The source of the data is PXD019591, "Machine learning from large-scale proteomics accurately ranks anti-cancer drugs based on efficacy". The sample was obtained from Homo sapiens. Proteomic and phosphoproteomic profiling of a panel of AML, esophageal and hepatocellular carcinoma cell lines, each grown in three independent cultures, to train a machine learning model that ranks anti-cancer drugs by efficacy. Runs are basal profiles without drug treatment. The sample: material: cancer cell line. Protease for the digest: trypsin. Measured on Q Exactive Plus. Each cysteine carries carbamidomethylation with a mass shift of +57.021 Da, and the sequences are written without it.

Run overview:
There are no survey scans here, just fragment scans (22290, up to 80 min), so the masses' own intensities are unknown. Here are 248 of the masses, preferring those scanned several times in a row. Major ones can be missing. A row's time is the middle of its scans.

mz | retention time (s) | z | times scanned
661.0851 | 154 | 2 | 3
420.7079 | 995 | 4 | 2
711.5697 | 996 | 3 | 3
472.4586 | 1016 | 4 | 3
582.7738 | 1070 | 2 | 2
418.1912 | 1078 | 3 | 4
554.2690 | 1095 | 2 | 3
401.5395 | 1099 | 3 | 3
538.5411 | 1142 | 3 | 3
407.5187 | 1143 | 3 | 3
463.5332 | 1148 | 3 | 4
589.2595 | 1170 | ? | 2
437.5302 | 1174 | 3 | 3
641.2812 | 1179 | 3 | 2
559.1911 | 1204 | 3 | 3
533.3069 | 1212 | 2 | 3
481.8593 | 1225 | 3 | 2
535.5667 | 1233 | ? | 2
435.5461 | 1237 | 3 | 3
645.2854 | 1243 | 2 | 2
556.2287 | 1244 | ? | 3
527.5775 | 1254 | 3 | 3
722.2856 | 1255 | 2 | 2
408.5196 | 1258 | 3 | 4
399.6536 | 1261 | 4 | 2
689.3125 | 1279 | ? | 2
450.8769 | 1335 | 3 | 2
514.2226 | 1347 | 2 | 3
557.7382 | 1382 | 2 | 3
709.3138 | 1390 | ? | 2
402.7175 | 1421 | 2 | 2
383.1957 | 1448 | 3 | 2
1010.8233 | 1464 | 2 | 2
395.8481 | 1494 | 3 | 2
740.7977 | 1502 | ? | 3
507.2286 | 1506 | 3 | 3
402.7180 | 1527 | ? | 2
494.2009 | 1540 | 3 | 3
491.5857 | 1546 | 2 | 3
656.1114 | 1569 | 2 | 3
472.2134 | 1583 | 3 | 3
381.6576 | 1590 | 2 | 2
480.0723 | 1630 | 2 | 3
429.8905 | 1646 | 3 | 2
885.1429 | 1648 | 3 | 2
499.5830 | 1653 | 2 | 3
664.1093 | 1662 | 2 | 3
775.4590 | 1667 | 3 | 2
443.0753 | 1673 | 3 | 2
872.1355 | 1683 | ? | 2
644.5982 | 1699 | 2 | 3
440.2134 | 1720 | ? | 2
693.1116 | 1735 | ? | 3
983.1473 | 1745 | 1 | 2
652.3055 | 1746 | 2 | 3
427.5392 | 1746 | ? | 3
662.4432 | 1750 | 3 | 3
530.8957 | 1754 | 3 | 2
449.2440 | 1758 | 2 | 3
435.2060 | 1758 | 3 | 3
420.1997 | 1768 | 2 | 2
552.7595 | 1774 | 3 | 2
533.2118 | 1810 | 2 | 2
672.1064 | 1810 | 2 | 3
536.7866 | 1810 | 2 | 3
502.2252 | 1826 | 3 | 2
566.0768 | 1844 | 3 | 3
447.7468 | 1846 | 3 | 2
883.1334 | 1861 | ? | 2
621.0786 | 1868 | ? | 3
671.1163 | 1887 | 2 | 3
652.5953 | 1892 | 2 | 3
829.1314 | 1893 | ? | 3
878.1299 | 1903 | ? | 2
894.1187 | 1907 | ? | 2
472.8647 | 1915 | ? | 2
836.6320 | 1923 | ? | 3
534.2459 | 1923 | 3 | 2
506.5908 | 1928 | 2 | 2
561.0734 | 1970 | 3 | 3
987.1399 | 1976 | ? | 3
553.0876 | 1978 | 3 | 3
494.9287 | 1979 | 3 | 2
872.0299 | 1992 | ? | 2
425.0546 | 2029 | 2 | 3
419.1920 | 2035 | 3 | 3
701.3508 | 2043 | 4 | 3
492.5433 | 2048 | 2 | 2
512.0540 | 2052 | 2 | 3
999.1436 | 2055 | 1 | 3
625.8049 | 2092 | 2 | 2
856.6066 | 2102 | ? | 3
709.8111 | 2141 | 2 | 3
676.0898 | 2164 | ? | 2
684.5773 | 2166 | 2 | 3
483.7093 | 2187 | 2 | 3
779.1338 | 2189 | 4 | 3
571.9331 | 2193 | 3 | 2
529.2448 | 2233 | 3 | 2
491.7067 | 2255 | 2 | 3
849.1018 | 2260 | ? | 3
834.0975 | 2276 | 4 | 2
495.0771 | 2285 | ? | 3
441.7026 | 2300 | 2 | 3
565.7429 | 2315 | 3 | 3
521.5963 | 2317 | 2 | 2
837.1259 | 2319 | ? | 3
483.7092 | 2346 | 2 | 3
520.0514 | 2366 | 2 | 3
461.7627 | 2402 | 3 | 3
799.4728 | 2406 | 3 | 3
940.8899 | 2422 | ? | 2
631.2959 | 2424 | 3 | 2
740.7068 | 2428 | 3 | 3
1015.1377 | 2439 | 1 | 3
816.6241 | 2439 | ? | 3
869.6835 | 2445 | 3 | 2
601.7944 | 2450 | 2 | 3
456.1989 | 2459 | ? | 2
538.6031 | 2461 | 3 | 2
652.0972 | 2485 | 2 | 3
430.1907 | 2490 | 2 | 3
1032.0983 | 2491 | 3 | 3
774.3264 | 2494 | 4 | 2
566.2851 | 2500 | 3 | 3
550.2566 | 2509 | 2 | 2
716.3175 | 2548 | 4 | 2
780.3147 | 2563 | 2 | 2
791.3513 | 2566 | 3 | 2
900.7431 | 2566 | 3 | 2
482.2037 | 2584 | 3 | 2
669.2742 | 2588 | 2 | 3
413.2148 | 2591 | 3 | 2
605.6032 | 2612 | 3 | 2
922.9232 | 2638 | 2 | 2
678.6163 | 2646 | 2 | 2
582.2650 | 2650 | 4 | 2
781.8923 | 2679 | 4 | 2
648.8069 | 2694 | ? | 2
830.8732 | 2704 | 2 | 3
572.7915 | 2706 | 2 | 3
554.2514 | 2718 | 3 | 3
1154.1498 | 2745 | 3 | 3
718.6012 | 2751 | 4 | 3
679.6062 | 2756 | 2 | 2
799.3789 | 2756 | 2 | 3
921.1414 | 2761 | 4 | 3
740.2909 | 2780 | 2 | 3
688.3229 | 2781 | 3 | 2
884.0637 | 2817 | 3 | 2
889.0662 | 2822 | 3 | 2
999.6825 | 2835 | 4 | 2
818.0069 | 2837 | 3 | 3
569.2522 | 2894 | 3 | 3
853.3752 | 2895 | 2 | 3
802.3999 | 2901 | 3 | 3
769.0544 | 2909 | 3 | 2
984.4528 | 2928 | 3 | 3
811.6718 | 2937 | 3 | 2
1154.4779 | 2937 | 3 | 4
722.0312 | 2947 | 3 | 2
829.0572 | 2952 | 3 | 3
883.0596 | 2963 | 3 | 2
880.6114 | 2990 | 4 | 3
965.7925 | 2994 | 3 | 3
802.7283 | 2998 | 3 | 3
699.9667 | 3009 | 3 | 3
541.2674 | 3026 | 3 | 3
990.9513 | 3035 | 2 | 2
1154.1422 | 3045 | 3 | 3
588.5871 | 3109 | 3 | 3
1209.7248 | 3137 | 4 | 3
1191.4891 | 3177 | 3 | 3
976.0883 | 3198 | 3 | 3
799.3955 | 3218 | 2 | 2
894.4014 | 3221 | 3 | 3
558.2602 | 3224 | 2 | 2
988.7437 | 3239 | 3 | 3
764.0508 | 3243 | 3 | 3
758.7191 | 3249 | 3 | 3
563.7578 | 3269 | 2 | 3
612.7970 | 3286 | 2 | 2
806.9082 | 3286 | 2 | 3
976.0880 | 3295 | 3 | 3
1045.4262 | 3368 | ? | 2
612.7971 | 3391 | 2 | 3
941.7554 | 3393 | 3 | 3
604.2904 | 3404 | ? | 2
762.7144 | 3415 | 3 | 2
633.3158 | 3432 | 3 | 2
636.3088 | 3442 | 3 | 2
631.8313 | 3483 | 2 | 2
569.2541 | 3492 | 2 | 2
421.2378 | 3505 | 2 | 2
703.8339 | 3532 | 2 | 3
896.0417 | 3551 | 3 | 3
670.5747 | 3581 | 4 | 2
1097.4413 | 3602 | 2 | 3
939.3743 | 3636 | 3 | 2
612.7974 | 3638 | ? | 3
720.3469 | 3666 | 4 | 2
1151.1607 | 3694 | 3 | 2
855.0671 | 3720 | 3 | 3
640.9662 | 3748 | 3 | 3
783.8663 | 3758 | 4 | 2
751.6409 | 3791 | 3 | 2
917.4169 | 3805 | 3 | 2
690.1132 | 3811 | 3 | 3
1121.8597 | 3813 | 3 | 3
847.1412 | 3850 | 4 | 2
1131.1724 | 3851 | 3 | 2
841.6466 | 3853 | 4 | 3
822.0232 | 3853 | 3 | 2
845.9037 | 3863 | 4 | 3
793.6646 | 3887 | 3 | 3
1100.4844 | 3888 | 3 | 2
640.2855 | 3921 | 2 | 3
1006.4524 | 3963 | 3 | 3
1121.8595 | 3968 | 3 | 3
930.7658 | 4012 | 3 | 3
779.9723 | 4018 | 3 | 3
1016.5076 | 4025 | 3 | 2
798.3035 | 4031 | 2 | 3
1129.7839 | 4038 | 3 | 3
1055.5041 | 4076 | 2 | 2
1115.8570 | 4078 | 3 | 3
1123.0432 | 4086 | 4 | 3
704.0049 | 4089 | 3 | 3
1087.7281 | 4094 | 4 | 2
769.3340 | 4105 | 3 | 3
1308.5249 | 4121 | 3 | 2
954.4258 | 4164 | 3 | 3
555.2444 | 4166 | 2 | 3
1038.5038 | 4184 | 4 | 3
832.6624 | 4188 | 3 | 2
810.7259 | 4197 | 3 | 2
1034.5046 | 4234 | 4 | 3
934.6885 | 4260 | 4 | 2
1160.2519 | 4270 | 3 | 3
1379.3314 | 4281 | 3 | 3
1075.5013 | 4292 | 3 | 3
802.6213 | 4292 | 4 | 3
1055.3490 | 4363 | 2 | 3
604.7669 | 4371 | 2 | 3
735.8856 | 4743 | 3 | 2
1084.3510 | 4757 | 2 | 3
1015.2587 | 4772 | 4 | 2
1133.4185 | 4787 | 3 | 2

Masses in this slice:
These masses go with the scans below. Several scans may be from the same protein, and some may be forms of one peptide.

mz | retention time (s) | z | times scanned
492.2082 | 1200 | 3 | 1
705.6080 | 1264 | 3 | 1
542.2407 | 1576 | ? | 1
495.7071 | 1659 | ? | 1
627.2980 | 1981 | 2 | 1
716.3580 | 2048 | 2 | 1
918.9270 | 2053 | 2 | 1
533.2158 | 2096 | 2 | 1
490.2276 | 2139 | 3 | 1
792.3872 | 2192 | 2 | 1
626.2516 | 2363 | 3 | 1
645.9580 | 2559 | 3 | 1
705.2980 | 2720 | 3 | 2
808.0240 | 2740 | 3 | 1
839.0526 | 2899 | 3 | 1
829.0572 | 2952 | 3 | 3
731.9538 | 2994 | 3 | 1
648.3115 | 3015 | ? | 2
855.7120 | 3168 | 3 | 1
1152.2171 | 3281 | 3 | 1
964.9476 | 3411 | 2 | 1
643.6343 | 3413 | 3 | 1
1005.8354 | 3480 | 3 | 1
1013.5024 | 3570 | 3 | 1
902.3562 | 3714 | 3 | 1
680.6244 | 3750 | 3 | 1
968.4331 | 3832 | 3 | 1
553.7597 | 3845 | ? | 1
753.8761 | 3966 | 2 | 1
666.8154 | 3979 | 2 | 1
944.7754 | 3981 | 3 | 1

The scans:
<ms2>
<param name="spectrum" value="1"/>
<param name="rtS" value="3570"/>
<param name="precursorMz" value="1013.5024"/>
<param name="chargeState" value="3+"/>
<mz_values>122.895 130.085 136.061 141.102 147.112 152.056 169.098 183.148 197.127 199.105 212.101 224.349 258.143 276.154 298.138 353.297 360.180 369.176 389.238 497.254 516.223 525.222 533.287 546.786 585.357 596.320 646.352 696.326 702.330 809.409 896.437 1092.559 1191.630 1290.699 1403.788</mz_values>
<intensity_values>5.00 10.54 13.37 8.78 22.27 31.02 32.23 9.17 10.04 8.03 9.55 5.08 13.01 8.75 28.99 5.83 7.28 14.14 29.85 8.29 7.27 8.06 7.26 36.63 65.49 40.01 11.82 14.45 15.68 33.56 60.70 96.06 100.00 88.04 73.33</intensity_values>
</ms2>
Marked peaks: {"147.11": "y1 +K", "276.15": "y2 +E", "389.24": "y3 +L", "585.36": "y5 +PV", "696.33": "b7", "809.41": "b8 +I", "896.44": "b9 +S", "497.25": "b10++ +P", "1092.56": "b11 +V", "546.79": "b11++", "1191.63": "b12 +V", "596.32": "b12++", "1290.70": "b13 +V", "1403.79": "b14 +I", "130.09": "y1-NH3", "258.14": "y2-H2O", "212.10": "b3-H2O", "141.10": "internal-PA-CO", "169.10": "internal-PA", "197.13": "internal-PV", "298.14": "internal-PAE", "369.18": "internal-PAEA"}
Best match: ASALSEHISPVVVIPAEASS(+79.97)PDSEPVLEK
Reliability: low
Runners-up: ASALSEHISPVVVIPAEAS(+79.97)SPDSEPVLEK - very low; ASALSEHISPVVVIPAEASSPDS(+79.97)EPVLEK - very low
From: Huntingtin-interacting protein 1 (HIP1, O00291)

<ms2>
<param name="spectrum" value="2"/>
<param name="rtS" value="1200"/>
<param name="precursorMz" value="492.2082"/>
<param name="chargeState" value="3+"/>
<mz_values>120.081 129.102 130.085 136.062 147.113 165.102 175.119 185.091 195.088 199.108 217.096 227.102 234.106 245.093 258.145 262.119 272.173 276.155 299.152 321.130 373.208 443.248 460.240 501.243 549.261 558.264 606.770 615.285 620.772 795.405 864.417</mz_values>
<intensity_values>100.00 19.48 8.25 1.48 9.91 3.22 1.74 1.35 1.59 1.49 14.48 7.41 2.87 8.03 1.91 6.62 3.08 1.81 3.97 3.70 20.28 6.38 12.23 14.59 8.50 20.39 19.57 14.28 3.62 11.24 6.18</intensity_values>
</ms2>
Marked peaks: {"147.11": "y1 +K", "276.16": "y2 +E", "373.21": "y3 +P", "460.24": "y4 +S", "299.15": "y5++ +H", "795.41": "y7 +PT", "262.12": "b2 +FN", "129.10": "y1-H2O", "130.09": "y1-NH3", "258.15": "y2-H2O", "864.42": "y8-H3PO4", "501.24": "y9-H3PO4++", "558.26": "y11-H3PO4++", "615.29": "y12-H3PO4++", "245.09": "b2-NH3", "185.09": "internal-SP", "195.09": "internal-GH", "199.11": "internal-PT", "227.10": "internal-PE", "120.08": "imm F"}
Best match: FNGGHS(+79.97)PTHSPEK
Reliability: very high
From: CD2-associated protein (CD2AP, Q9Y5K6)

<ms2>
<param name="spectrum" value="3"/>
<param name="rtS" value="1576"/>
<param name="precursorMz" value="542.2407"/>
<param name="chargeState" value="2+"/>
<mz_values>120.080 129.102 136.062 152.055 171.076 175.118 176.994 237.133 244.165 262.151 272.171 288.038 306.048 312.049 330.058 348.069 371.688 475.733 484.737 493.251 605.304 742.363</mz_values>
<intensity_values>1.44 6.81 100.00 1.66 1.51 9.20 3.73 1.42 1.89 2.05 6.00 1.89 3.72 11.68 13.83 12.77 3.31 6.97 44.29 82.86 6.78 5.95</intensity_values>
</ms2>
Marked peaks: {"175.12": "y1 +R", "605.30": "b5", "742.36": "b6 +H", "371.69": "b6++", "493.25": "parent-H3PO4++"}
Best match: KPVT(+79.97)VHS(+79.97)R
Reliability: high
From: Large ribosomal subunit protein eL19 (RPL19, P84098)

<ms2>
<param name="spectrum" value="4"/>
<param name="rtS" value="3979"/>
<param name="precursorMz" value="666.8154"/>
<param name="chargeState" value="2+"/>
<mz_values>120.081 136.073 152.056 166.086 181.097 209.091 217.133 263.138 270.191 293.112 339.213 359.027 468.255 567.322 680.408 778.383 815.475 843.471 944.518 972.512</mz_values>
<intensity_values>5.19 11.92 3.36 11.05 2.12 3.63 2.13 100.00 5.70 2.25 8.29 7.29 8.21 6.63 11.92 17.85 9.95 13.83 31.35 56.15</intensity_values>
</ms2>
Marked peaks: {"166.09": "y1 +F", "263.14": "y2 +P", "270.19": "b2 +RL", "778.38": "b6", "339.21": "b3-H3PO4", "468.26": "b4-H3PO4", "567.32": "b5-H3PO4", "680.41": "b6-H3PO4", "843.47": "b7-H3PO4", "972.51": "b8-H3PO4", "293.11": "internal-YE", "120.08": "imm F", "136.07": "imm Y"}
Best match: RLS(+79.97)EVIYEPF
Reliability: very high
From: Testis-expressed protein 2 (TEX2, Q8IWB9)

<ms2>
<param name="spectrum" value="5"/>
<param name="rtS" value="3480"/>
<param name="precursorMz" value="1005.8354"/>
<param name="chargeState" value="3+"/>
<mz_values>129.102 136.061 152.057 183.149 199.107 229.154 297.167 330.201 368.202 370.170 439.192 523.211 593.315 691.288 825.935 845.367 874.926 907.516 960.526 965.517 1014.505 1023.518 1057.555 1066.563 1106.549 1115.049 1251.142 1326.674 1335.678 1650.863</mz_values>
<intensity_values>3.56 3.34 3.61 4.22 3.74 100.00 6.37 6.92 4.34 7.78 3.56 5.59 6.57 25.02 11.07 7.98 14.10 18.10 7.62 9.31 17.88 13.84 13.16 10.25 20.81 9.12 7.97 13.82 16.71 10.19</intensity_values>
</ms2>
Marked peaks: {"229.15": "y2 +PL", "330.20": "y3 +T", "691.29": "b7", "845.37": "b9 +PG", "874.93": "b18++", "1023.52": "b21++ +PSL", "297.17": "b3-H3PO4", "368.20": "b4-H3PO4", "593.32": "b7-H3PO4", "1650.86": "b18-H3PO4", "825.94": "b18-H3PO4++", "1014.51": "b21-H2O++", "1066.56": "b23-H3PO4++", "1106.55": "b23-H2O++", "1251.14": "b27-H3PO4++", "199.11": "internal-PT", "370.17": "internal-PTGN"}
Best match: RAS(+79.97)AGPAPGPVVTAEGLHPSLPSPTGNSTPL
Reliability: high
From: TBC1 domain family member 10B (TBC1D10B, Q4KMP7)

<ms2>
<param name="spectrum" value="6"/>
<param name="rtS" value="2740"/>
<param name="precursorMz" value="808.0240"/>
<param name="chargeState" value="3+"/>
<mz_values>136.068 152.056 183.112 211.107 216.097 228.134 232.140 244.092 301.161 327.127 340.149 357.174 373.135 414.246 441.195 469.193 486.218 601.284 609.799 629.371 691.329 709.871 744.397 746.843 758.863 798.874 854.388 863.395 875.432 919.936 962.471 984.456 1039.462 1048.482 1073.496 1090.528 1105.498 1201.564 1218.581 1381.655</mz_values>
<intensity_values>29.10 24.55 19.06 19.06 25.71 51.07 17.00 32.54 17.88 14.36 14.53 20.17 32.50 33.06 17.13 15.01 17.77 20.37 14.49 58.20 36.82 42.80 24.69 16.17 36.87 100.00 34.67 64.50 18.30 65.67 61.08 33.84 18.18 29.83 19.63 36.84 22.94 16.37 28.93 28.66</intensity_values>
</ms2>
Marked peaks: {"232.14": "y2 +GR", "228.13": "b2 +IN", "357.17": "b3 +E", "486.22": "b4 +E", "301.16": "y3-H3PO4", "414.25": "y4-H3PO4", "629.37": "y6-H3PO4", "744.40": "y7-H3PO4", "875.43": "y8-H3PO4", "962.47": "y9-H3PO4", "1090.53": "y10-H3PO4", "1218.58": "y11-H3PO4", "609.80": "y11-H3PO4++", "1381.66": "y12-H3PO4", "691.33": "y12-H3PO4++", "798.87": "y14-H3PO4++", "863.40": "y15-H3PO4++", "919.94": "y16-H3PO4++", "984.46": "y17-H3PO4++", "211.11": "b2-NH3", "340.15": "b3-NH3", "469.19": "b4-NH3", "216.10": "internal-SQ", "244.09": "internal-NE", "373.14": "internal-NEE"}
Best match: INEELESQYQQSMDSKLS(+79.97)GR
Reliability: very high
From: Small acidic protein (SMAP, O00193)

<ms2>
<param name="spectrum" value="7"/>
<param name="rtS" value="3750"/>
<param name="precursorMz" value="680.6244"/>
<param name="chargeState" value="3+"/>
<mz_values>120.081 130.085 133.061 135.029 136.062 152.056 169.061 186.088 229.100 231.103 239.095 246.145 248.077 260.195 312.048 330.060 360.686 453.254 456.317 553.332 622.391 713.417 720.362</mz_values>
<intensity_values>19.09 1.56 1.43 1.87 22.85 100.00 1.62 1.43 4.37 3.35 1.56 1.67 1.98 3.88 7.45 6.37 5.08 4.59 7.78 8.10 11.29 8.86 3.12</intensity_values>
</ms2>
Marked peaks: {"260.20": "y2 +LK", "456.32": "y4 +PV", "720.36": "y6 +PS(+79.97)", "360.69": "y6++", "186.09": "b2 +AN", "130.09": "y1-NH3", "622.39": "y6-H3PO4", "169.06": "b2-NH3", "120.08": "imm F"}
Best match: ANS(+79.97)TSDSVFTETPS(+79.97)PVLK
Reliability: very low
Runners-up: ANSTSDS(+79.97)VFTETPS(+79.97)PVLK - very low; ANSTS(+79.97)DSVFTETPS(+79.97)PVLK - very low; ANSTSDSVFTET(+79.97)PS(+79.97)PVLK - very low
From: Cdc42 effector protein 3 (CDC42EP3, Q9UKI2), if the peptide is right

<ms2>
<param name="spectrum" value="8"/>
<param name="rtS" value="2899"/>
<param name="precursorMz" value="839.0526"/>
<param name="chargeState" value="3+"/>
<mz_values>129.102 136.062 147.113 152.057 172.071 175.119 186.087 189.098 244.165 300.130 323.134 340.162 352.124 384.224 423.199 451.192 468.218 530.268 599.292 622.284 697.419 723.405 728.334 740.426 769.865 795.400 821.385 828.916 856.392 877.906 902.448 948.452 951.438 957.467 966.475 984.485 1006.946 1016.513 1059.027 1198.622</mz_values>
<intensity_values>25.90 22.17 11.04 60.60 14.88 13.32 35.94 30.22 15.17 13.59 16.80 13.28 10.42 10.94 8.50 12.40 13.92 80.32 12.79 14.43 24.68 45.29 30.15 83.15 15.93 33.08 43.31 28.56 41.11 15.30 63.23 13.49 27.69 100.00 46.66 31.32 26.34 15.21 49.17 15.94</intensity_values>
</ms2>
Marked peaks: {"175.12": "y1 +R", "530.27": "y5", "769.87": "y13++", "877.91": "y15++ +TD", "951.44": "y16++ +F", "172.07": "b3 +GGG", "300.13": "b4 +Q", "599.29": "y6-H3PO4", "728.33": "y7-H3PO4", "856.39": "y8-H3PO4", "984.49": "y9-H3PO4", "1198.62": "y11-H3PO4", "828.92": "y15-H3PO4++", "902.45": "y16-H3PO4++", "966.48": "y17-H3PO4++", "1006.95": "y17-NH3++", "468.22": "b6-H2O", "186.09": "internal-GQ"}
Best match: GGGQSVQFTDIETLKQES(+79.97)PNGSR
Reliability: very high
From: Kinesin-like protein KIF23 (KIF23, Q02241)

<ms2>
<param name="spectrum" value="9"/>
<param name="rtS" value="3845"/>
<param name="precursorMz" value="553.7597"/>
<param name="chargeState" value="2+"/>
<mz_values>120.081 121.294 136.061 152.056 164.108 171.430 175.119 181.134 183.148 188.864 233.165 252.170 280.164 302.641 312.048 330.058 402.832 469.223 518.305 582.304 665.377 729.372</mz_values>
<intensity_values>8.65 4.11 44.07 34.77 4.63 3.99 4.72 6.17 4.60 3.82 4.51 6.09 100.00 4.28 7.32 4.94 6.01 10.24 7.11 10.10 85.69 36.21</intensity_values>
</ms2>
Marked peaks: {"175.12": "y1 +R", "469.22": "y3 +FM(+15.99)", "582.30": "y4 +I", "729.37": "y5 +F", "518.31": "y4-CH4SO", "665.38": "y5-CH4SO", "280.16": "b3-H3PO4", "120.08": "imm F"}
Best match: S(+79.97)PLFIFM(+15.99)R
Reliability: very high
From: Bcl-2-like protein 11 (BCL2L11, O43521)

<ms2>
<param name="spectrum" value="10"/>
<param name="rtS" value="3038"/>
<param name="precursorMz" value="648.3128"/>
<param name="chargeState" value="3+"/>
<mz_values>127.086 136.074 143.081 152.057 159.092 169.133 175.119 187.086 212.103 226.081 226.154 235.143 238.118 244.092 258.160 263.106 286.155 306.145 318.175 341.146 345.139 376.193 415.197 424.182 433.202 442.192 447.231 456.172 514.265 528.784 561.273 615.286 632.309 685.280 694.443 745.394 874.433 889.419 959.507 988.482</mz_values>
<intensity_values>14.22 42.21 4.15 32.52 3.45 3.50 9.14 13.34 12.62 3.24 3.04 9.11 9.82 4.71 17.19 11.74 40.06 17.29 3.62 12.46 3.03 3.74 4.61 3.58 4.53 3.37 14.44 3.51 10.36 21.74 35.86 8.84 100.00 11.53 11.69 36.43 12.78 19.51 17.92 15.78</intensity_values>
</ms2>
Marked peaks: {"175.12": "y1 +R", "376.19": "y3 +NS", "447.23": "y4 +A", "561.27": "y5 +N", "632.31": "y6 +A", "745.39": "y7 +I", "874.43": "y8 +E", "988.48": "y9 +N", "286.16": "b2 +VW", "514.27": "b4 +LD", "615.29": "y6-NH3", "258.16": "a2", "212.10": "internal-PN", "226.08": "internal-NE-H2O", "244.09": "internal-NE", "341.15": "internal-PNE", "345.14": "internal-NET", "415.20": "internal-WLD", "442.19": "internal-PNET", "456.17": "internal-DPNE", "685.28": "internal-PNETNE", "159.09": "imm W"}
Best match: VWLDPNETNEIANANSR
Reliability: very high
From: Large ribosomal subunit protein eL19 (RPL19, P84098)

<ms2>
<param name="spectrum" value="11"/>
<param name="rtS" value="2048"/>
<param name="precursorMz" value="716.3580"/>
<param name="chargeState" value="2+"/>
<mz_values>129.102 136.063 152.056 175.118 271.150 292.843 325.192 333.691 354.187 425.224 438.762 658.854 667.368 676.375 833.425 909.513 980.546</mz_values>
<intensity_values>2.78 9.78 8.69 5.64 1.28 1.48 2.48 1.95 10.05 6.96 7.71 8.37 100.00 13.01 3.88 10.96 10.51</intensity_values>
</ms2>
Marked peaks: {"175.12": "y1 +R", "909.51": "y9", "980.55": "y10 +A", "271.15": "b2 +RN", "354.19": "b3-H3PO4", "425.22": "b4-H3PO4", "667.37": "parent-H3PO4++"}
Best match: RNT(+79.97)APSPGPSVIR
Reliability: high
From: Pleckstrin homology domain-containing family G member 2 (PLEKHG2, Q9H7P9)

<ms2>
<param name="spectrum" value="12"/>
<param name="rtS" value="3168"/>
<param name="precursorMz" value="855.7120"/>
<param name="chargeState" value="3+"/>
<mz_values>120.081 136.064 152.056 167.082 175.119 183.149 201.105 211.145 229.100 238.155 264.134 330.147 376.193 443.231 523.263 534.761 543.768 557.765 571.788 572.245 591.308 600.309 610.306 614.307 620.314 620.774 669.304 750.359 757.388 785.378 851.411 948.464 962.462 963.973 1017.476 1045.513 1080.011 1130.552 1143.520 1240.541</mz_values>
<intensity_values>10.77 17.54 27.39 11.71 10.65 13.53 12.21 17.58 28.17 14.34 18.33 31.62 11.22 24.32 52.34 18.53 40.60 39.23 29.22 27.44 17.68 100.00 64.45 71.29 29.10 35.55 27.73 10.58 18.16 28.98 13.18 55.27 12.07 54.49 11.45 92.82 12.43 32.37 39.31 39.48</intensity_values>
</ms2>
Marked peaks: {"175.12": "y1 +R", "376.19": "y3 +SN", "610.31": "y5 +PH", "572.25": "y10++", "1240.54": "y11 +P", "620.77": "y11++", "669.30": "y12++ +P", "211.15": "b2 +IP", "443.23": "b4 +MT", "962.46": "b9", "750.36": "y7-H3PO4", "851.41": "y8-H3PO4", "948.46": "y9-H3PO4", "1045.51": "y10-H3PO4", "523.26": "y10-H3PO4++", "571.79": "y11-H3PO4++", "620.31": "y12-H3PO4++", "1130.55": "b11-H3PO4", "183.15": "a2", "201.11": "internal-PM-CO", "229.10": "internal-PM", "330.15": "internal-PMT", "120.08": "imm F"}
Best match: IPMTPTSSFVS(+79.97)PPPPTAS(+79.97)PHSNR
Reliability: high
From: Interferon regulatory factor 2-binding protein 2 (IRF2BP2, Q7Z5L9)

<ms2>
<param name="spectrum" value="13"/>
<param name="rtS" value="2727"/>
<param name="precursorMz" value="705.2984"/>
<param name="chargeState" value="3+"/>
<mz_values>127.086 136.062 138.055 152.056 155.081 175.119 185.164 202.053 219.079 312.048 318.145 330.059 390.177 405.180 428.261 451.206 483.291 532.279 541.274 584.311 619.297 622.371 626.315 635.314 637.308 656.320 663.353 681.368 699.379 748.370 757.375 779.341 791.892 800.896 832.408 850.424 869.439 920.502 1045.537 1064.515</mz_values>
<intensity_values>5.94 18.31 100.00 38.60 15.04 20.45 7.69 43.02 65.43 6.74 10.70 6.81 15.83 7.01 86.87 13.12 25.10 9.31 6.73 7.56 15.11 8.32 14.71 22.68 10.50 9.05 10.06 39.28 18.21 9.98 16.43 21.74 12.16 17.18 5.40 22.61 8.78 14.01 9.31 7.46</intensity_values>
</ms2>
Marked peaks: {"175.12": "y1 +R", "428.26": "y4 +PGV", "779.34": "y7 +PSS(+79.97)", "390.18": "y7++", "219.08": "b2 +AM(+15.99)", "318.15": "b3 +V", "405.18": "b4 +S", "584.31": "y6-H3PO4", "681.37": "y7-H3PO4", "869.44": "y9-H3PO4", "532.28": "y11-H3PO4++", "155.08": "b2-CH4SO"}
Best match: AM(+15.99)VSPFHS(+79.97)PPSTPSS(+79.97)PGVR
Reliability: moderate
Runners-up: AM(+15.99)VSPFHS(+79.97)PPSTPS(+79.97)SPGVR - very low; AM(+15.99)VS(+79.97)PFHSPPSTPSS(+79.97)PGVR - very low
From: CapZ-interacting protein (RCSD1, Q6JBY9)

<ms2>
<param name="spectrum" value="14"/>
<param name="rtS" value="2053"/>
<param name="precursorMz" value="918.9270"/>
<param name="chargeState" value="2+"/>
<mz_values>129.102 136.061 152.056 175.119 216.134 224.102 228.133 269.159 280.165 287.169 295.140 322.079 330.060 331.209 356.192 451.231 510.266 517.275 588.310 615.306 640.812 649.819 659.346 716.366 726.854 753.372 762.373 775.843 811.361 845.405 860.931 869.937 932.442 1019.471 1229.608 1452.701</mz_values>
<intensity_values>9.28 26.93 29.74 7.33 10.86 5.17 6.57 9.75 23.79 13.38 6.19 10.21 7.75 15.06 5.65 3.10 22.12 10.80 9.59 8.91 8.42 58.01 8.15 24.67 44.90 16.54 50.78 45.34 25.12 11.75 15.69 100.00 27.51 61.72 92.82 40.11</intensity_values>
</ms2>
Marked peaks: {"175.12": "y1 +R", "331.21": "y3 +GV", "517.28": "y5 +GE", "588.31": "y6 +A", "659.35": "y7 +A", "716.37": "y8 +G", "845.41": "y9 +E", "932.44": "y10 +S", "1019.47": "y11 +S", "1229.61": "y13 +PL", "615.31": "y13++", "775.84": "y16++ +PGS(+79.97)", "811.36": "y17++ +A", "216.13": "b2 +SK", "287.17": "b3 +A", "649.82": "y14-H3PO4++", "1452.70": "y16-H3PO4", "726.85": "y16-H3PO4++", "762.37": "y17-H3PO4++", "269.16": "b3-H2O", "510.27": "b6-H3PO4", "869.94": "parent-H3PO4++", "322.08": "internal-PGS(+79.97)"}
Best match: SKAPGS(+79.97)PLSSEGAAGEGVR
Reliability: very high
From: CapZ-interacting protein (RCSD1, Q6JBY9)

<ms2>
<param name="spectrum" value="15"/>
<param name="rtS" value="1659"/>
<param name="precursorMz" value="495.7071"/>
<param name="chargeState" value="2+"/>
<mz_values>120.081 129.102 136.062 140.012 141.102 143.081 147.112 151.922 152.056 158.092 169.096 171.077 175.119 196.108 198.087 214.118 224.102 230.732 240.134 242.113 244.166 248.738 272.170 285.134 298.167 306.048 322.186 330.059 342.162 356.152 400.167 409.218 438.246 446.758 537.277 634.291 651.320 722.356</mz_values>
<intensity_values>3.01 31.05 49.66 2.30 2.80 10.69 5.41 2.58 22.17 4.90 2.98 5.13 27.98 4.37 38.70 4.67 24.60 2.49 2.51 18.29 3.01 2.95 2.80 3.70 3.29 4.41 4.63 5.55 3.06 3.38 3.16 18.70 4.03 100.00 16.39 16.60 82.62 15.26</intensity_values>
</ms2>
Marked peaks: {"175.12": "y1 +R", "322.19": "y2 +F", "409.22": "y3 +S", "537.28": "y4 +Q", "651.32": "y5 +N", "722.36": "y6 +A", "158.09": "y1-NH3", "634.29": "y5-NH3", "171.08": "b2-H3PO4", "242.11": "b3-H3PO4", "356.15": "b4-H3PO4", "140.01": "a1", "120.08": "imm F"}
Best match: S(+79.97)TANQSFR
Reliability: moderate
Runners-up: ST(+79.97)ANQSFR - very low
From: Rho-associated protein kinase 1 (ROCK1, Q13464)

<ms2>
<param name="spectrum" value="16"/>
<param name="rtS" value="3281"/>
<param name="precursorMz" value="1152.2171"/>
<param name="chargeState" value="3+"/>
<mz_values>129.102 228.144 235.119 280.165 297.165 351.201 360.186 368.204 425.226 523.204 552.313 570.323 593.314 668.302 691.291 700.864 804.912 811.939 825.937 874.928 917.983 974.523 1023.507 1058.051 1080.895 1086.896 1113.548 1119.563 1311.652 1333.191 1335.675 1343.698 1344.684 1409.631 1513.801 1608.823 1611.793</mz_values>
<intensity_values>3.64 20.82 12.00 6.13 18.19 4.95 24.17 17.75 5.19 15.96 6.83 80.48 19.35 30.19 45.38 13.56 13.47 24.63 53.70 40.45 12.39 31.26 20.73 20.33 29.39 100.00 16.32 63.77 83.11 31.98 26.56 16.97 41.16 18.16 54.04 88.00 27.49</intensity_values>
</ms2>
Against scan 5, the neutral mass is about 439.15 Da heavier. Shared peaks include that scan's b7, b18++ and b21++. Moved by the same mass: scan 5's y2 to 668.30 (y6 here).
Marked peaks: {"668.30": "y6", "1409.63": "y14", "228.14": "b2 +RA", "523.20": "b5 +S(+79.97)AG", "691.29": "b7 +PA", "1611.79": "b17", "874.93": "b18++ +H", "1023.51": "b21++ +PSL", "129.10": "y1-H2O", "360.19": "y4-H3PO4", "570.32": "y6-H3PO4", "1311.65": "y14-H3PO4", "1608.82": "y17-H3PO4", "804.91": "y17-H3PO4++", "297.17": "b3-H3PO4", "368.20": "b4-H3PO4", "425.23": "b5-H3PO4", "593.31": "b7-H3PO4", "1343.70": "b15-H3PO4", "700.86": "b16-H3PO4++", "1513.80": "b17-H3PO4", "825.94": "b18-H3PO4++", "917.98": "b20-H3PO4++", "974.52": "b21-H3PO4++", "1119.56": "parent-H3PO4+++", "235.12": "internal-HP", "351.20": "internal-PGPV"}
Best match: RAS(+79.97)AGPAPGPVVTAEGLHPSLPSPTGNSTPLGSS(+79.97)K
Reliability: low
Runners-up: RAS(+79.97)AGPAPGPVVTAEGLHPSLPSPTGNSTPLGS(+79.97)SK - very low
From: TBC1 domain family member 10B (TBC1D10B, Q4KMP7)

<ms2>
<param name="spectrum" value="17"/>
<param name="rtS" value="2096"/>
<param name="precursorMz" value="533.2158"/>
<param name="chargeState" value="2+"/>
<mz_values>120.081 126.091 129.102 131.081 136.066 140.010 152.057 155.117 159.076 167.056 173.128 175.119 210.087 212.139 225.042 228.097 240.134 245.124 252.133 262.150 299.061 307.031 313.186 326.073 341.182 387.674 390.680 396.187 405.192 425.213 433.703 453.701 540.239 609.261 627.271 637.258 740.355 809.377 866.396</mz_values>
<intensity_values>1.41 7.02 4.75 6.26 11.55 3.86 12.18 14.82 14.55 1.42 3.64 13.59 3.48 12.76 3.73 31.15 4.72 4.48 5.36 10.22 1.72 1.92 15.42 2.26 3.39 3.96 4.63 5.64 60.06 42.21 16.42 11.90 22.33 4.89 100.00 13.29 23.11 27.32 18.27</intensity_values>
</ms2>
Marked peaks: {"175.12": "y1 +R", "262.15": "y2 +S", "425.21": "y3 +Y", "540.24": "y4 +D", "627.27": "y5 +S", "740.36": "y6 +L", "159.08": "b2 +TG", "326.07": "b3 +S(+79.97)", "245.12": "y2-NH3", "609.26": "y5-H2O", "809.38": "y7-H3PO4", "405.19": "y7-H3PO4++", "866.40": "y8-H3PO4", "433.70": "y8-H3PO4++", "228.10": "b3-H3PO4", "341.18": "b4-H3PO4", "131.08": "a2"}
Best match: TGS(+79.97)LSDYSR
Reliability: very high
From: Krueppel-like factor 13 (KLF13, Q9Y2Y9)

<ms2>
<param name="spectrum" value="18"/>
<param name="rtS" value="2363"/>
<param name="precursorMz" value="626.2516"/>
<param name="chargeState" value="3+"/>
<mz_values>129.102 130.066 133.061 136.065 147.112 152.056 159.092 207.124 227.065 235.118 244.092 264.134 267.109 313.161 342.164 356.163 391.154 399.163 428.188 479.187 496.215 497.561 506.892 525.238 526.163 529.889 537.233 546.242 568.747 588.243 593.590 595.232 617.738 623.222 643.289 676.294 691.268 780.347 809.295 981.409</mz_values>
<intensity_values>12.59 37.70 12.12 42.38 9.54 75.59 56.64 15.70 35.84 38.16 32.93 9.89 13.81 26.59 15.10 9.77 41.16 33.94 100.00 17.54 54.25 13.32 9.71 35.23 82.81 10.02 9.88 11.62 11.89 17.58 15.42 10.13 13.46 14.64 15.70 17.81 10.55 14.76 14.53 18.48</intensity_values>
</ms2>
Marked peaks: {"133.06": "y1 +N", "399.16": "y3 +HE", "496.22": "y4 +P", "643.29": "y5 +F", "780.35": "y6 +H", "981.41": "y8 +NS", "676.29": "y11++ +PWS", "526.16": "b4", "623.22": "b5 +P", "809.30": "b6 +W", "617.74": "b10++", "691.27": "b11++ +F", "244.09": "y2-H2O", "479.19": "y4-NH3", "313.16": "b3-H3PO4", "428.19": "b4-H3PO4", "525.24": "b5-H3PO4", "356.16": "b6-H3PO4++", "568.75": "b10-H3PO4++", "593.59": "parent-H3PO4+++", "207.12": "internal-PH-CO", "235.12": "internal-PH", "267.11": "internal-HE", "159.09": "imm W"}
Best match: RS(+79.97)SDPWSNSHFPHEN
Reliability: low
Runners-up: RSS(+79.97)DPWSNSHFPHEN - low
From: Transmembrane protein 131 (TMEM131, Q92545)

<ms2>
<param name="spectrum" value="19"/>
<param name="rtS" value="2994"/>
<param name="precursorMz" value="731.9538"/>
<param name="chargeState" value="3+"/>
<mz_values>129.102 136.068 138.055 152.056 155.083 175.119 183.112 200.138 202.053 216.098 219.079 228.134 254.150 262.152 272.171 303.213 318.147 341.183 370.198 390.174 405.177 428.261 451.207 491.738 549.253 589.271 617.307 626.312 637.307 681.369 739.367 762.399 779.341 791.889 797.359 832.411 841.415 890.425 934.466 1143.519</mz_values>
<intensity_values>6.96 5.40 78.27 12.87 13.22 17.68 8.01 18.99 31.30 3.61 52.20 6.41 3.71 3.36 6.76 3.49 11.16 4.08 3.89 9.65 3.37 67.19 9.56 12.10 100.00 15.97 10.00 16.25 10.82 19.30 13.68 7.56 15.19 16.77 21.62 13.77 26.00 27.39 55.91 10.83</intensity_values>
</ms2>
Marked peaks: {"175.12": "y1 +R", "428.26": "y4 +PGV", "779.34": "y7 +PSS(+79.97)", "390.17": "y7++", "219.08": "b2 +AM(+15.99)", "318.15": "b3 +V", "405.18": "b4 +S", "681.37": "y7-H3PO4", "341.18": "y7-H3PO4++", "1143.52": "y11-H3PO4", "155.08": "b2-CH4SO", "254.15": "b3-CH4SO"}
Best match: AM(+15.99)VSPFHS(+79.97)PPST(+79.97)PSS(+79.97)PGVR
Reliability: very low
Runners-up: AM(+15.99)VSPFHS(+79.97)PPS(+79.97)TPSS(+79.97)PGVR - very low; AM(+15.99)VSPFHS(+79.97)PPST(+79.97)PS(+79.97)SPGVR - very low; AM(+15.99)VS(+79.97)PFHS(+79.97)PPSTPSS(+79.97)PGVR - very low
From: CapZ-interacting protein (RCSD1, Q6JBY9), if the peptide is right

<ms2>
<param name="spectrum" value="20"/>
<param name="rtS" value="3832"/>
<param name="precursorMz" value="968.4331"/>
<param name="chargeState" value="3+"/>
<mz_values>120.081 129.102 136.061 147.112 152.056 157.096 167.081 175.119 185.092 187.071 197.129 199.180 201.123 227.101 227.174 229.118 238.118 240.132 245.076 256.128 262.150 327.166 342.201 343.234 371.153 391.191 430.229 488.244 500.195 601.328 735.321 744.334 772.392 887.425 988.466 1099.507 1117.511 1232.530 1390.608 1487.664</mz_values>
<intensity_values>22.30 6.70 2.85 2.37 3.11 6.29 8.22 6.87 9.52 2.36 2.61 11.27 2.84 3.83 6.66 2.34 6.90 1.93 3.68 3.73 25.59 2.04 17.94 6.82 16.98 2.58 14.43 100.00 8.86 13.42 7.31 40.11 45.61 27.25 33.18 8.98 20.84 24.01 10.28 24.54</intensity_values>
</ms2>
Marked peaks: {"175.12": "y1 +R", "262.15": "y2 +S", "391.19": "y3 +E", "488.24": "y4 +P", "601.33": "y5 +L", "772.39": "y7 +GN", "887.43": "y8 +D", "988.47": "y9 +T", "1117.51": "y10 +E", "1232.53": "y11 +D", "1390.61": "y13 +SA", "1487.66": "y14 +P", "744.33": "y14++", "227.17": "b2 +LL", "342.20": "b3 +D", "1099.51": "y10-H2O", "735.32": "y14-H2O++", "199.18": "a2", "157.10": "internal-PS-CO", "167.08": "internal-PS-H2O", "185.09": "internal-PS", "187.07": "internal-AD", "201.12": "internal-LS", "227.10": "internal-PE", "229.12": "internal-LD", "238.12": "internal-PSA-H2O", "245.08": "internal-DE", "256.13": "internal-PSA", "371.15": "internal-PSAD", "500.20": "internal-PSADE", "120.08": "imm F"}
Best match: LLDLSDSTSVAS(+79.97)FPSADETDGNLPESR
Reliability: very low
Runners-up: LLDLSDSTS(+79.97)VASFPSADETDGNLPESR - very low; LLDLS(+79.97)DSTSVASFPSADETDGNLPESR - very low; LLDLSDS(+79.97)TSVASFPSADETDGNLPESR - very low
From: Rho-associated protein kinase 1 (ROCK1, Q13464)

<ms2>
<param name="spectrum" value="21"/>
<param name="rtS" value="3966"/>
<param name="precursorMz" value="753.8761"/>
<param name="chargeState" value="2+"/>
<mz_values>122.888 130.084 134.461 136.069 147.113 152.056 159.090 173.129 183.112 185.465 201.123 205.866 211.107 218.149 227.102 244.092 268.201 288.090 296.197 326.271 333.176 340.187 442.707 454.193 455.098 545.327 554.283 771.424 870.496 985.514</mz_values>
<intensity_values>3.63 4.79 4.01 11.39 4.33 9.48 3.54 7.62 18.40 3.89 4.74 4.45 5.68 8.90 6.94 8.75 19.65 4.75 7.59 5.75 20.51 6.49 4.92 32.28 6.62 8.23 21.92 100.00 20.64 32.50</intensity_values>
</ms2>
Marked peaks: {"147.11": "y1 +K", "218.15": "y2 +A", "333.18": "y3 +D", "545.33": "y5 +LV", "771.42": "y7 +PE", "870.50": "y8 +V", "985.51": "y9 +D", "130.08": "y1-NH3", "201.12": "y2-NH3", "183.11": "b2-H3PO4", "296.20": "b3-H3PO4", "227.10": "internal-PE", "244.09": "internal-QD", "340.19": "internal-PEL", "554.28": "internal-PELVD"}
Best match: LS(+79.97)LQDVPELVDAK
Reliability: very high
From: Refilin-B (RFLNB, Q8N5W9)

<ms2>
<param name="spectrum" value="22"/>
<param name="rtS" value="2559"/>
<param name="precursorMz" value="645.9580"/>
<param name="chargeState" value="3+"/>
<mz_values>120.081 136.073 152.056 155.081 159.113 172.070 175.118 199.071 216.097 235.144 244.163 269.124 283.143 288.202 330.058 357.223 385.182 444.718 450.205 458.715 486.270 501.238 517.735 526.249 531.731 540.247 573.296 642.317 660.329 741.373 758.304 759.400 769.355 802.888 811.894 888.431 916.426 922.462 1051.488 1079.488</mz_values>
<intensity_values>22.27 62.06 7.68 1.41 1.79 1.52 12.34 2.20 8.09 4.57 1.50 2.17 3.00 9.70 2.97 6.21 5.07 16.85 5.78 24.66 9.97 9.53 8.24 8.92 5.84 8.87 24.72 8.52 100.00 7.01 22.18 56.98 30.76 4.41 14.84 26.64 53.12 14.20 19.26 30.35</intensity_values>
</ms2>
Marked peaks: {"175.12": "y1 +R", "288.20": "y2 +I", "758.30": "y6", "216.10": "b2 +SQ", "501.24": "b4 +ER", "769.36": "b7 +PGN", "385.18": "b7++", "916.43": "b8 +F", "458.72": "b8++", "1079.49": "b9 +Y", "540.25": "b9++", "357.22": "y3-H3PO4", "486.27": "y4-H3PO4", "573.30": "y5-H3PO4", "660.33": "y6-H3PO4", "759.40": "y7-H3PO4", "922.46": "y8-H3PO4", "811.89": "y14-H3PO4++", "199.07": "b2-NH3", "450.21": "b8-NH3++", "531.73": "b9-NH3++", "888.43": "a8", "1051.49": "a9", "155.08": "internal-PG", "172.07": "internal-GN", "269.12": "internal-PGN", "120.08": "imm F", "136.07": "imm Y"}
Best match: SQERPGNFYVSSES(+79.97)IR
Reliability: high
Runners-up: SQERPGNFYVSS(+79.97)ESIR - very low
From: Phosphoinositide 3-kinase adapter protein 1 (PIK3AP1, Q6ZUJ8)

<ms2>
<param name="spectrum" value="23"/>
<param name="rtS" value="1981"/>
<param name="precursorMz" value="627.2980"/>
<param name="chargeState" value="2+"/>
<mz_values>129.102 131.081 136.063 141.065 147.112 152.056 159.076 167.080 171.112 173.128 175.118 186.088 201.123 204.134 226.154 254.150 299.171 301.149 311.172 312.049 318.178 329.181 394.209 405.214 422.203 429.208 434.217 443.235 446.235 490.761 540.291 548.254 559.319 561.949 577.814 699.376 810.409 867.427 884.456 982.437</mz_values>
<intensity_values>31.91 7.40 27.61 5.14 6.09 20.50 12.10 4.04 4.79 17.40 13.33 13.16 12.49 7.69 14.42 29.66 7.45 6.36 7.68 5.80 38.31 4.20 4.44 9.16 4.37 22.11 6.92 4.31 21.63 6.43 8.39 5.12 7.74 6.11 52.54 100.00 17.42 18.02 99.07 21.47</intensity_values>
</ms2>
Marked peaks: {"147.11": "y1 +K", "204.13": "y2 +G", "318.18": "y3 +N", "446.24": "y4 +Q", "559.32": "y5 +I", "982.44": "y9", "159.08": "b2 +AS", "329.18": "b4 +LG", "129.10": "y1-H2O", "301.15": "y3-NH3", "429.21": "y4-NH3", "699.38": "y7-H3PO4", "884.46": "y9-H3PO4", "141.07": "b2-H2O", "254.15": "b3-H2O", "311.17": "b4-H2O", "131.08": "a2", "171.11": "internal-LG", "173.13": "internal-SL-CO", "186.09": "internal-GQ", "201.12": "internal-SL", "299.17": "internal-LGQ"}
Best match: ASLGQAS(+79.97)IQNGK
Reliability: very high
From: Serine/threonine-protein kinase MARK2 (MARK2, Q7KZI7)

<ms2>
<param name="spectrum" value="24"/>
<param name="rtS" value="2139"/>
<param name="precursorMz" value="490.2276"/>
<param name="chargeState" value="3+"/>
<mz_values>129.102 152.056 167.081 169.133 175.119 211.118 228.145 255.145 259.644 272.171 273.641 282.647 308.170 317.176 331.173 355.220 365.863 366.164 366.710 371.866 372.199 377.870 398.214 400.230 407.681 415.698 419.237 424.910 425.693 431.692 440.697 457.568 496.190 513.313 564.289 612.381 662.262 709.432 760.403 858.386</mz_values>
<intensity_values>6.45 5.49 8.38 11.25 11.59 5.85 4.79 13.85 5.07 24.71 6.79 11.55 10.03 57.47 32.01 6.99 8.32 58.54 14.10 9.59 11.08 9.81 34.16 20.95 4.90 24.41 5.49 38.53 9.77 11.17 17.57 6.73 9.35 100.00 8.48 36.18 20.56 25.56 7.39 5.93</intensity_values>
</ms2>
Marked peaks: {"175.12": "y1 +R", "272.17": "y2 +P", "400.23": "y3 +Q", "513.31": "y4 +L", "612.38": "y5 +V", "709.43": "y6 +P", "355.22": "y6++", "228.15": "b2 +AR", "496.19": "b4 +ST(+79.97)", "255.15": "y2-NH3", "211.12": "b2-NH3", "398.21": "b4-H3PO4", "662.26": "b6-H3PO4", "858.39": "b8-H3PO4", "457.57": "parent-H3PO4+++"}
Best match: ARST(+79.97)PS(+79.97)PVLQPR
Reliability: low
Runners-up: ARS(+79.97)TPS(+79.97)PVLQPR - low
From: Histone-lysine N-methyltransferase, H3 lysine-79 specific (DOT1L, Q8TEK3)

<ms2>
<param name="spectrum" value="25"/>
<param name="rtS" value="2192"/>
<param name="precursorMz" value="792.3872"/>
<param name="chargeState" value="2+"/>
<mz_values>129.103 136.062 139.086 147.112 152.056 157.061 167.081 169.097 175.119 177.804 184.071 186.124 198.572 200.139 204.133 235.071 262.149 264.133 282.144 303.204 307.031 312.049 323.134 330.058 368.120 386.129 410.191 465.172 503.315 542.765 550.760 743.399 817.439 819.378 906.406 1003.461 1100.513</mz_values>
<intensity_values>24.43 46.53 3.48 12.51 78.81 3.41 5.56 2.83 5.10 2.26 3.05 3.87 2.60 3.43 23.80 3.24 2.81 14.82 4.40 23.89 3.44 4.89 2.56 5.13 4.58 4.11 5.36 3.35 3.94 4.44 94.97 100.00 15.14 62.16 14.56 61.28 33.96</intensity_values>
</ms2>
Marked peaks: {"147.11": "y1 +K", "204.13": "y2 +G", "303.20": "y3 +V", "503.32": "y5 +TV", "817.44": "y9", "200.14": "b2 +KA", "129.10": "y1-H2O", "186.12": "y2-H2O", "542.77": "b12-H3PO4++", "743.40": "parent-H3PO4++"}
Best match: KAAS(+79.97)TDLGAGETVVGK
Reliability: low
Runners-up: KAAST(+79.97)DLGAGETVVGK - low
From: R3H domain-containing protein 1 (R3HDM1, Q15032)

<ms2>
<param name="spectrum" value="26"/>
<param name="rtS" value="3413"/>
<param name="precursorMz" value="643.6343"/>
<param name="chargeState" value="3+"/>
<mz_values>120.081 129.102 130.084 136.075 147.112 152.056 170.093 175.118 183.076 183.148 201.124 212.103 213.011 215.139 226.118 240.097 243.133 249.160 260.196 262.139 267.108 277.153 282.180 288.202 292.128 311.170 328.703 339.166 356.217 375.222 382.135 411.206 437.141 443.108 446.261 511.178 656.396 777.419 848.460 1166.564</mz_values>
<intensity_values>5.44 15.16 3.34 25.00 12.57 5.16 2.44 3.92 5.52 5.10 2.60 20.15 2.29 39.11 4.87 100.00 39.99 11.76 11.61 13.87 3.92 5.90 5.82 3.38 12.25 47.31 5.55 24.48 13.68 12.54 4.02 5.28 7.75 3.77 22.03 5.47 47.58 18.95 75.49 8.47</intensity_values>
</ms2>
Marked peaks: {"147.11": "y1 +K", "262.14": "y2 +D", "375.22": "y3 +L", "446.26": "y4 +A", "656.40": "y6 +PI", "328.70": "y6++", "243.13": "b2 +LE", "356.22": "b3 +I", "129.10": "y1-H2O", "130.08": "y1-NH3", "215.14": "a2", "282.18": "internal-PIA", "136.08": "imm Y"}
Best match: LEIYQSS(+79.97)QDEPIALDK
Reliability: low
Runners-up: LEIYQS(+79.97)SQDEPIALDK - very low; LEIY(+79.97)QSSQDEPIALDK - very low
From: Nucleolar protein 4-like (NOL4L, Q96MY1)

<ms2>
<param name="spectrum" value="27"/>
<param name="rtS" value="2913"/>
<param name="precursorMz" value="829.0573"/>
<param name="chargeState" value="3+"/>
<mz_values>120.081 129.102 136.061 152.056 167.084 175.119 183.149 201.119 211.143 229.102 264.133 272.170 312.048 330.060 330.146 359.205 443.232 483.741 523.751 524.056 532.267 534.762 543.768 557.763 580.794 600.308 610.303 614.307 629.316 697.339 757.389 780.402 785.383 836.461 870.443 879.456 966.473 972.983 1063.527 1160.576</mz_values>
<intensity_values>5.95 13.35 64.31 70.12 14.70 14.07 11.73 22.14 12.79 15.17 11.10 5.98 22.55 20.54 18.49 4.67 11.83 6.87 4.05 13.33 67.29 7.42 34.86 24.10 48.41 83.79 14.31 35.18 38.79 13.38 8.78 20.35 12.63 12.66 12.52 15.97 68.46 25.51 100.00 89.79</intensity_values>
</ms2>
Against scan 12, this peptide measures about 79.96 Da lighter. Recurring here: that scan's b2, b4, y1 and y5. Shifted by that mass, divided by the ion's charge: scan 12's y10++ to 532.27, y11 to 1160.58, y11++ to 580.79, y12++ to 629.32.
Marked peaks: {"175.12": "y1 +R", "610.30": "y5", "697.34": "y6 +S", "966.47": "y9 +PTA", "483.74": "y9++", "1063.53": "y10 +P", "532.27": "y10++", "1160.58": "y11 +P", "580.79": "y11++", "629.32": "y12++ +P", "211.14": "b2 +IP", "443.23": "b4 +MT", "523.75": "y10-NH3++", "972.98": "y19-H3PO4++", "183.15": "a2", "229.10": "internal-PM", "330.15": "internal-PMT", "120.08": "imm F"}
Best match: IPMTPTSSFVS(+79.97)PPPPTASPHSNR
Reliability: moderate
Runners-up: IPMTPTS(+79.97)SFVSPPPPTASPHSNR - very low; IPMTPTSS(+79.97)FVSPPPPTASPHSNR - very low
From: Interferon regulatory factor 2-binding protein 2 (IRF2BP2, Q7Z5L9)

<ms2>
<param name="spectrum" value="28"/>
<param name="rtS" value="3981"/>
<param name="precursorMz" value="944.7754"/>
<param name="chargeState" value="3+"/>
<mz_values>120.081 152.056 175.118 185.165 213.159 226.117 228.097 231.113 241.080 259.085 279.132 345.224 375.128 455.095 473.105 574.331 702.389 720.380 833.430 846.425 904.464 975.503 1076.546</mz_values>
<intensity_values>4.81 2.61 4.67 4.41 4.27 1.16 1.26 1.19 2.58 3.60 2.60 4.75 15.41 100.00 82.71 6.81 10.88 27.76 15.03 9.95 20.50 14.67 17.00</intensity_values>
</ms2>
Marked peaks: {"175.12": "y1 +R", "345.22": "y3 +GL", "574.33": "y5 +TQ", "702.39": "y6 +Q", "833.43": "y7 +M", "904.46": "y8 +A", "975.50": "y9 +A", "1076.55": "y10 +T", "213.16": "b2 +LV", "185.17": "a2", "120.08": "imm F"}
Best match: LVAS(+79.97)LQDSSLEEEQFTAAMQTQGLR
Reliability: low
Runners-up: LVASLQDSS(+79.97)LEEEQFTAAMQTQGLR - very low; LVASLQDS(+79.97)SLEEEQFTAAMQTQGLR - very low
From: GRB10-interacting GYF protein 1 (GIGYF1, O75420)

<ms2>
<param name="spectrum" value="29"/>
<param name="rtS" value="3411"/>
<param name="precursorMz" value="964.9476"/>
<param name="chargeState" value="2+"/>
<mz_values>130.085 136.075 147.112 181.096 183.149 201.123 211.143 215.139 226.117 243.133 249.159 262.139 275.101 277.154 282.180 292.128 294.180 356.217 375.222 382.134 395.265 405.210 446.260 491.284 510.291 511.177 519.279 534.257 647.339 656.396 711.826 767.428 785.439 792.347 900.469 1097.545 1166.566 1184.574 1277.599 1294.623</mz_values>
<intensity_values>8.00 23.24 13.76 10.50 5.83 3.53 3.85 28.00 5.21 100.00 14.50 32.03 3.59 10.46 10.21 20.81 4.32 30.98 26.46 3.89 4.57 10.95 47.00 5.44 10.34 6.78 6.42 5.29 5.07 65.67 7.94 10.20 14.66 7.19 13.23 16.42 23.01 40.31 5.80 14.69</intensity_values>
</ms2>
Marked peaks: {"147.11": "y1 +K", "262.14": "y2 +D", "375.22": "y3 +L", "446.26": "y4 +A", "656.40": "y6 +PI", "785.44": "y7 +E", "900.47": "y8 +D", "243.13": "b2 +LE", "356.22": "b3 +I", "519.28": "b4 +Y", "647.34": "b5 +Q", "130.09": "y1-NH3", "767.43": "y7-H2O", "1097.55": "y10-H3PO4", "1184.57": "y11-H3PO4", "215.14": "a2", "491.28": "a4", "183.15": "internal-PI-CO", "211.14": "internal-PI", "249.16": "internal-IY-CO", "277.15": "internal-IY", "282.18": "internal-PIA", "292.13": "internal-YQ", "395.27": "internal-PIAL", "405.21": "internal-IYQ", "510.29": "internal-PIALD", "534.26": "internal-EIYQ", "136.08": "imm Y"}
Best match: LEIYQSS(+79.97)QDEPIALDK
Reliability: high
Runners-up: LEIYQS(+79.97)SQDEPIALDK - very low
From: Nucleolar protein 4-like (NOL4L, Q96MY1)

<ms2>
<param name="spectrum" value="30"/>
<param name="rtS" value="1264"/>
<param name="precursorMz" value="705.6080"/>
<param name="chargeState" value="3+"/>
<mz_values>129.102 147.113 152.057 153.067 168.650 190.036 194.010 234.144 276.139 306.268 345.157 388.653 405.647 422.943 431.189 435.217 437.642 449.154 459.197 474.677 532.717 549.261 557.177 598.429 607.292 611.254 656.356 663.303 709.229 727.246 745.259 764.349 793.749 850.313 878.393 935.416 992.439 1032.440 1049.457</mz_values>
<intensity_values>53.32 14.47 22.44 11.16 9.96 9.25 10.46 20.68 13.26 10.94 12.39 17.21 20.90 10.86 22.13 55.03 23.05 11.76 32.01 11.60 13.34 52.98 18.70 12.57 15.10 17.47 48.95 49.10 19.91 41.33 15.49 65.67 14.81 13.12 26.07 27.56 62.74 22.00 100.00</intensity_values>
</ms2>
Marked peaks: {"147.11": "y1 +K", "234.14": "y2 +S", "435.22": "y4 +SN", "549.26": "y5 +N", "663.30": "y6 +N", "764.35": "y7 +T", "878.39": "y8 +N", "935.42": "y9 +G", "992.44": "y10 +G", "1049.46": "y11 +G", "276.14": "b2 +KM(+15.99)", "557.18": "b5 +S(+79.97)GG", "745.26": "b7 +ST", "129.10": "y1-H2O", "431.19": "y8-NH3++", "1032.44": "y11-NH3", "345.16": "b3-H3PO4", "459.20": "b5-H3PO4", "727.25": "b7-H2O", "437.64": "b8-H2O++"}
Best match: KM(+15.99)S(+79.97)GGSTM(+15.99)SSGGGNTNNSNSK
Reliability: high
From: LIM domain-binding protein 1 (LDB1, Q86U70)

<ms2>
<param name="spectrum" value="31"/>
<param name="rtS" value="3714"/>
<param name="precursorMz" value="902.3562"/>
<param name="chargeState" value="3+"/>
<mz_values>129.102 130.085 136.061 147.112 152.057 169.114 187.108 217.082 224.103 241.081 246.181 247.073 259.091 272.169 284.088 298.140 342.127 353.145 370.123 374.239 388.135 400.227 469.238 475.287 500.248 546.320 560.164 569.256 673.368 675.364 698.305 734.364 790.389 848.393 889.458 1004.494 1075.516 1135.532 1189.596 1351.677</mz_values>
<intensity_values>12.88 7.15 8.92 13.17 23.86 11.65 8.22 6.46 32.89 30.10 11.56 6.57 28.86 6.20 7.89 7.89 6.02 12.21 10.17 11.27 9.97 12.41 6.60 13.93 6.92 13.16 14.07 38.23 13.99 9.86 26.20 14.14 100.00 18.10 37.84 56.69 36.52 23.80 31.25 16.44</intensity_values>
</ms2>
Marked peaks: {"147.11": "y1 +K", "246.18": "y2 +V", "374.24": "y4 +GA", "475.29": "y5 +T", "546.32": "y6 +A", "675.36": "y7 +E", "790.39": "y8 +D", "889.46": "y9 +V", "1004.49": "y10 +D", "1135.53": "y11 +M", "129.10": "y1-H2O", "130.09": "y1-NH3", "569.26": "b6-H3PO4", "698.31": "b7-H3PO4", "241.08": "internal-EE-H2O", "247.07": "internal-MD", "259.09": "internal-EE", "370.12": "internal-EEE-H2O", "388.14": "internal-EEE"}
Best match: GDLS(+79.97)DVEEEEEEEMDVDEATGAVK
Reliability: very high
From: Paired amphipathic helix protein Sin3a (SIN3A, Q96ST3)

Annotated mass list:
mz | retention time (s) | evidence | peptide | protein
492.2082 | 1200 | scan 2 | FNGGHS(+79.97)PTHSPEK | CD2AP
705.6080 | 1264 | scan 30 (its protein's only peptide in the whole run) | KM(+15.99)S(+79.97)GGSTM(+15.99)SSGGGNTNNSNSK | LDB1 (rests on one peptide)
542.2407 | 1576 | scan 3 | KPVT(+79.97)VHS(+79.97)R | RPL19
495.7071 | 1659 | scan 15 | S(+79.97)TANQSFR (site uncertain) | ROCK1
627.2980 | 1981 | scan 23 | ASLGQAS(+79.97)IQNGK | MARK2
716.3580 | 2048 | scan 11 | RNT(+79.97)APSPGPSVIR | PLEKHG2
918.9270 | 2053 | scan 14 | SKAPGS(+79.97)PLSSEGAAGEGVR | RCSD1
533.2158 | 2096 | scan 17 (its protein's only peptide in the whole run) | TGS(+79.97)LSDYSR | KLF13 (rests on one peptide)
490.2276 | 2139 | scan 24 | ARST(+79.97)PS(+79.97)PVLQPR (site uncertain) | DOT1L
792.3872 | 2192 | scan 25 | KAAS(+79.97)TDLGAGETVVGK (site uncertain) | R3HDM1
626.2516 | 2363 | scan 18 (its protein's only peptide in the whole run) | RS(+79.97)SDPWSNSHFPHEN (site uncertain) | TMEM131 (rests on one peptide)
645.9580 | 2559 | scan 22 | SQERPGNFYVSSES(+79.97)IR (site uncertain) | PIK3AP1
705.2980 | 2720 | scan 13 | AM(+15.99)VSPFHS(+79.97)PPSTPSS(+79.97)PGVR (site uncertain) | RCSD1
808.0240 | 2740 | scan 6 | INEELESQYQQSMDSKLS(+79.97)GR | SMAP
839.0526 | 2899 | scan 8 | GGGQSVQFTDIETLKQES(+79.97)PNGSR | KIF23
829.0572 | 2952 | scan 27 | IPMTPTSSFVS(+79.97)PPPPTASPHSNR (site uncertain) | IRF2BP2
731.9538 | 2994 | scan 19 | AM(+15.99)VSPFHS(+79.97)PPST(+79.97)PSS(+79.97)PGVR (only a guess) | RCSD1, if the peptide is right
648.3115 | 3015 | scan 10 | VWLDPNETNEIANANSR | RPL19
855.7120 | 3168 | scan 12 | IPMTPTSSFVS(+79.97)PPPPTAS(+79.97)PHSNR | IRF2BP2
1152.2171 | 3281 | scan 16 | RAS(+79.97)AGPAPGPVVTAEGLHPSLPSPTGNSTPLGSS(+79.97)K (site uncertain) | TBC1D10B
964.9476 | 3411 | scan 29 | LEIYQSS(+79.97)QDEPIALDK (site uncertain) | NOL4L
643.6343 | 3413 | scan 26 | LEIYQSS(+79.97)QDEPIALDK (site uncertain) | NOL4L
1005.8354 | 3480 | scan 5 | RAS(+79.97)AGPAPGPVVTAEGLHPSLPSPTGNSTPL | TBC1D10B
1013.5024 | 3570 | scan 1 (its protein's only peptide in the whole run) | ASALSEHISPVVVIPAEASS(+79.97)PDSEPVLEK (site uncertain) | HIP1 (rests on one peptide)
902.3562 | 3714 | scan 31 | GDLS(+79.97)DVEEEEEEEMDVDEATGAVK | SIN3A
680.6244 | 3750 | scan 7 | ANS(+79.97)TSDSVFTETPS(+79.97)PVLK (only a guess) | CDC42EP3, if the peptide is right
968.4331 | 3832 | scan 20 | LLDLSDSTSVAS(+79.97)FPSADETDGNLPESR (site uncertain) | ROCK1
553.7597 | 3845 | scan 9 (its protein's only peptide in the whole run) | S(+79.97)PLFIFM(+15.99)R | BCL2L11 (rests on one peptide)
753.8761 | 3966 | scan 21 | LS(+79.97)LQDVPELVDAK | RFLNB
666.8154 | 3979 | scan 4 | RLS(+79.97)EVIYEPF | TEX2
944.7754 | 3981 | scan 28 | LVAS(+79.97)LQDSSLEEEQFTAAMQTQGLR (site uncertain) | GIGYF1

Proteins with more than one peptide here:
- Scans 3 and 10: 2 peptides of Large ribosomal subunit protein eL19 (RPL19, P84098). These scans cover residues 22-38 and 53-60 of its 196 residues.
- Scans 5 and 16: 2 peptides of TBC1 domain family member 10B (TBC1D10B, Q4KMP7). These scans cover residues 685-719 of its 808 residues.
- Scans 13 and 14: 2 peptides of CapZ-interacting protein (RCSD1, Q6JBY9). These scans cover residues 113-131 and 211-229 of its 416 residues. Scan 19 may belong here too.
- Scans 15 and 20: 2 peptides of Rho-associated protein kinase 1 (ROCK1, Q13464). These scans cover residues 1094-1120 and 1336-1343 of its 1354 residues.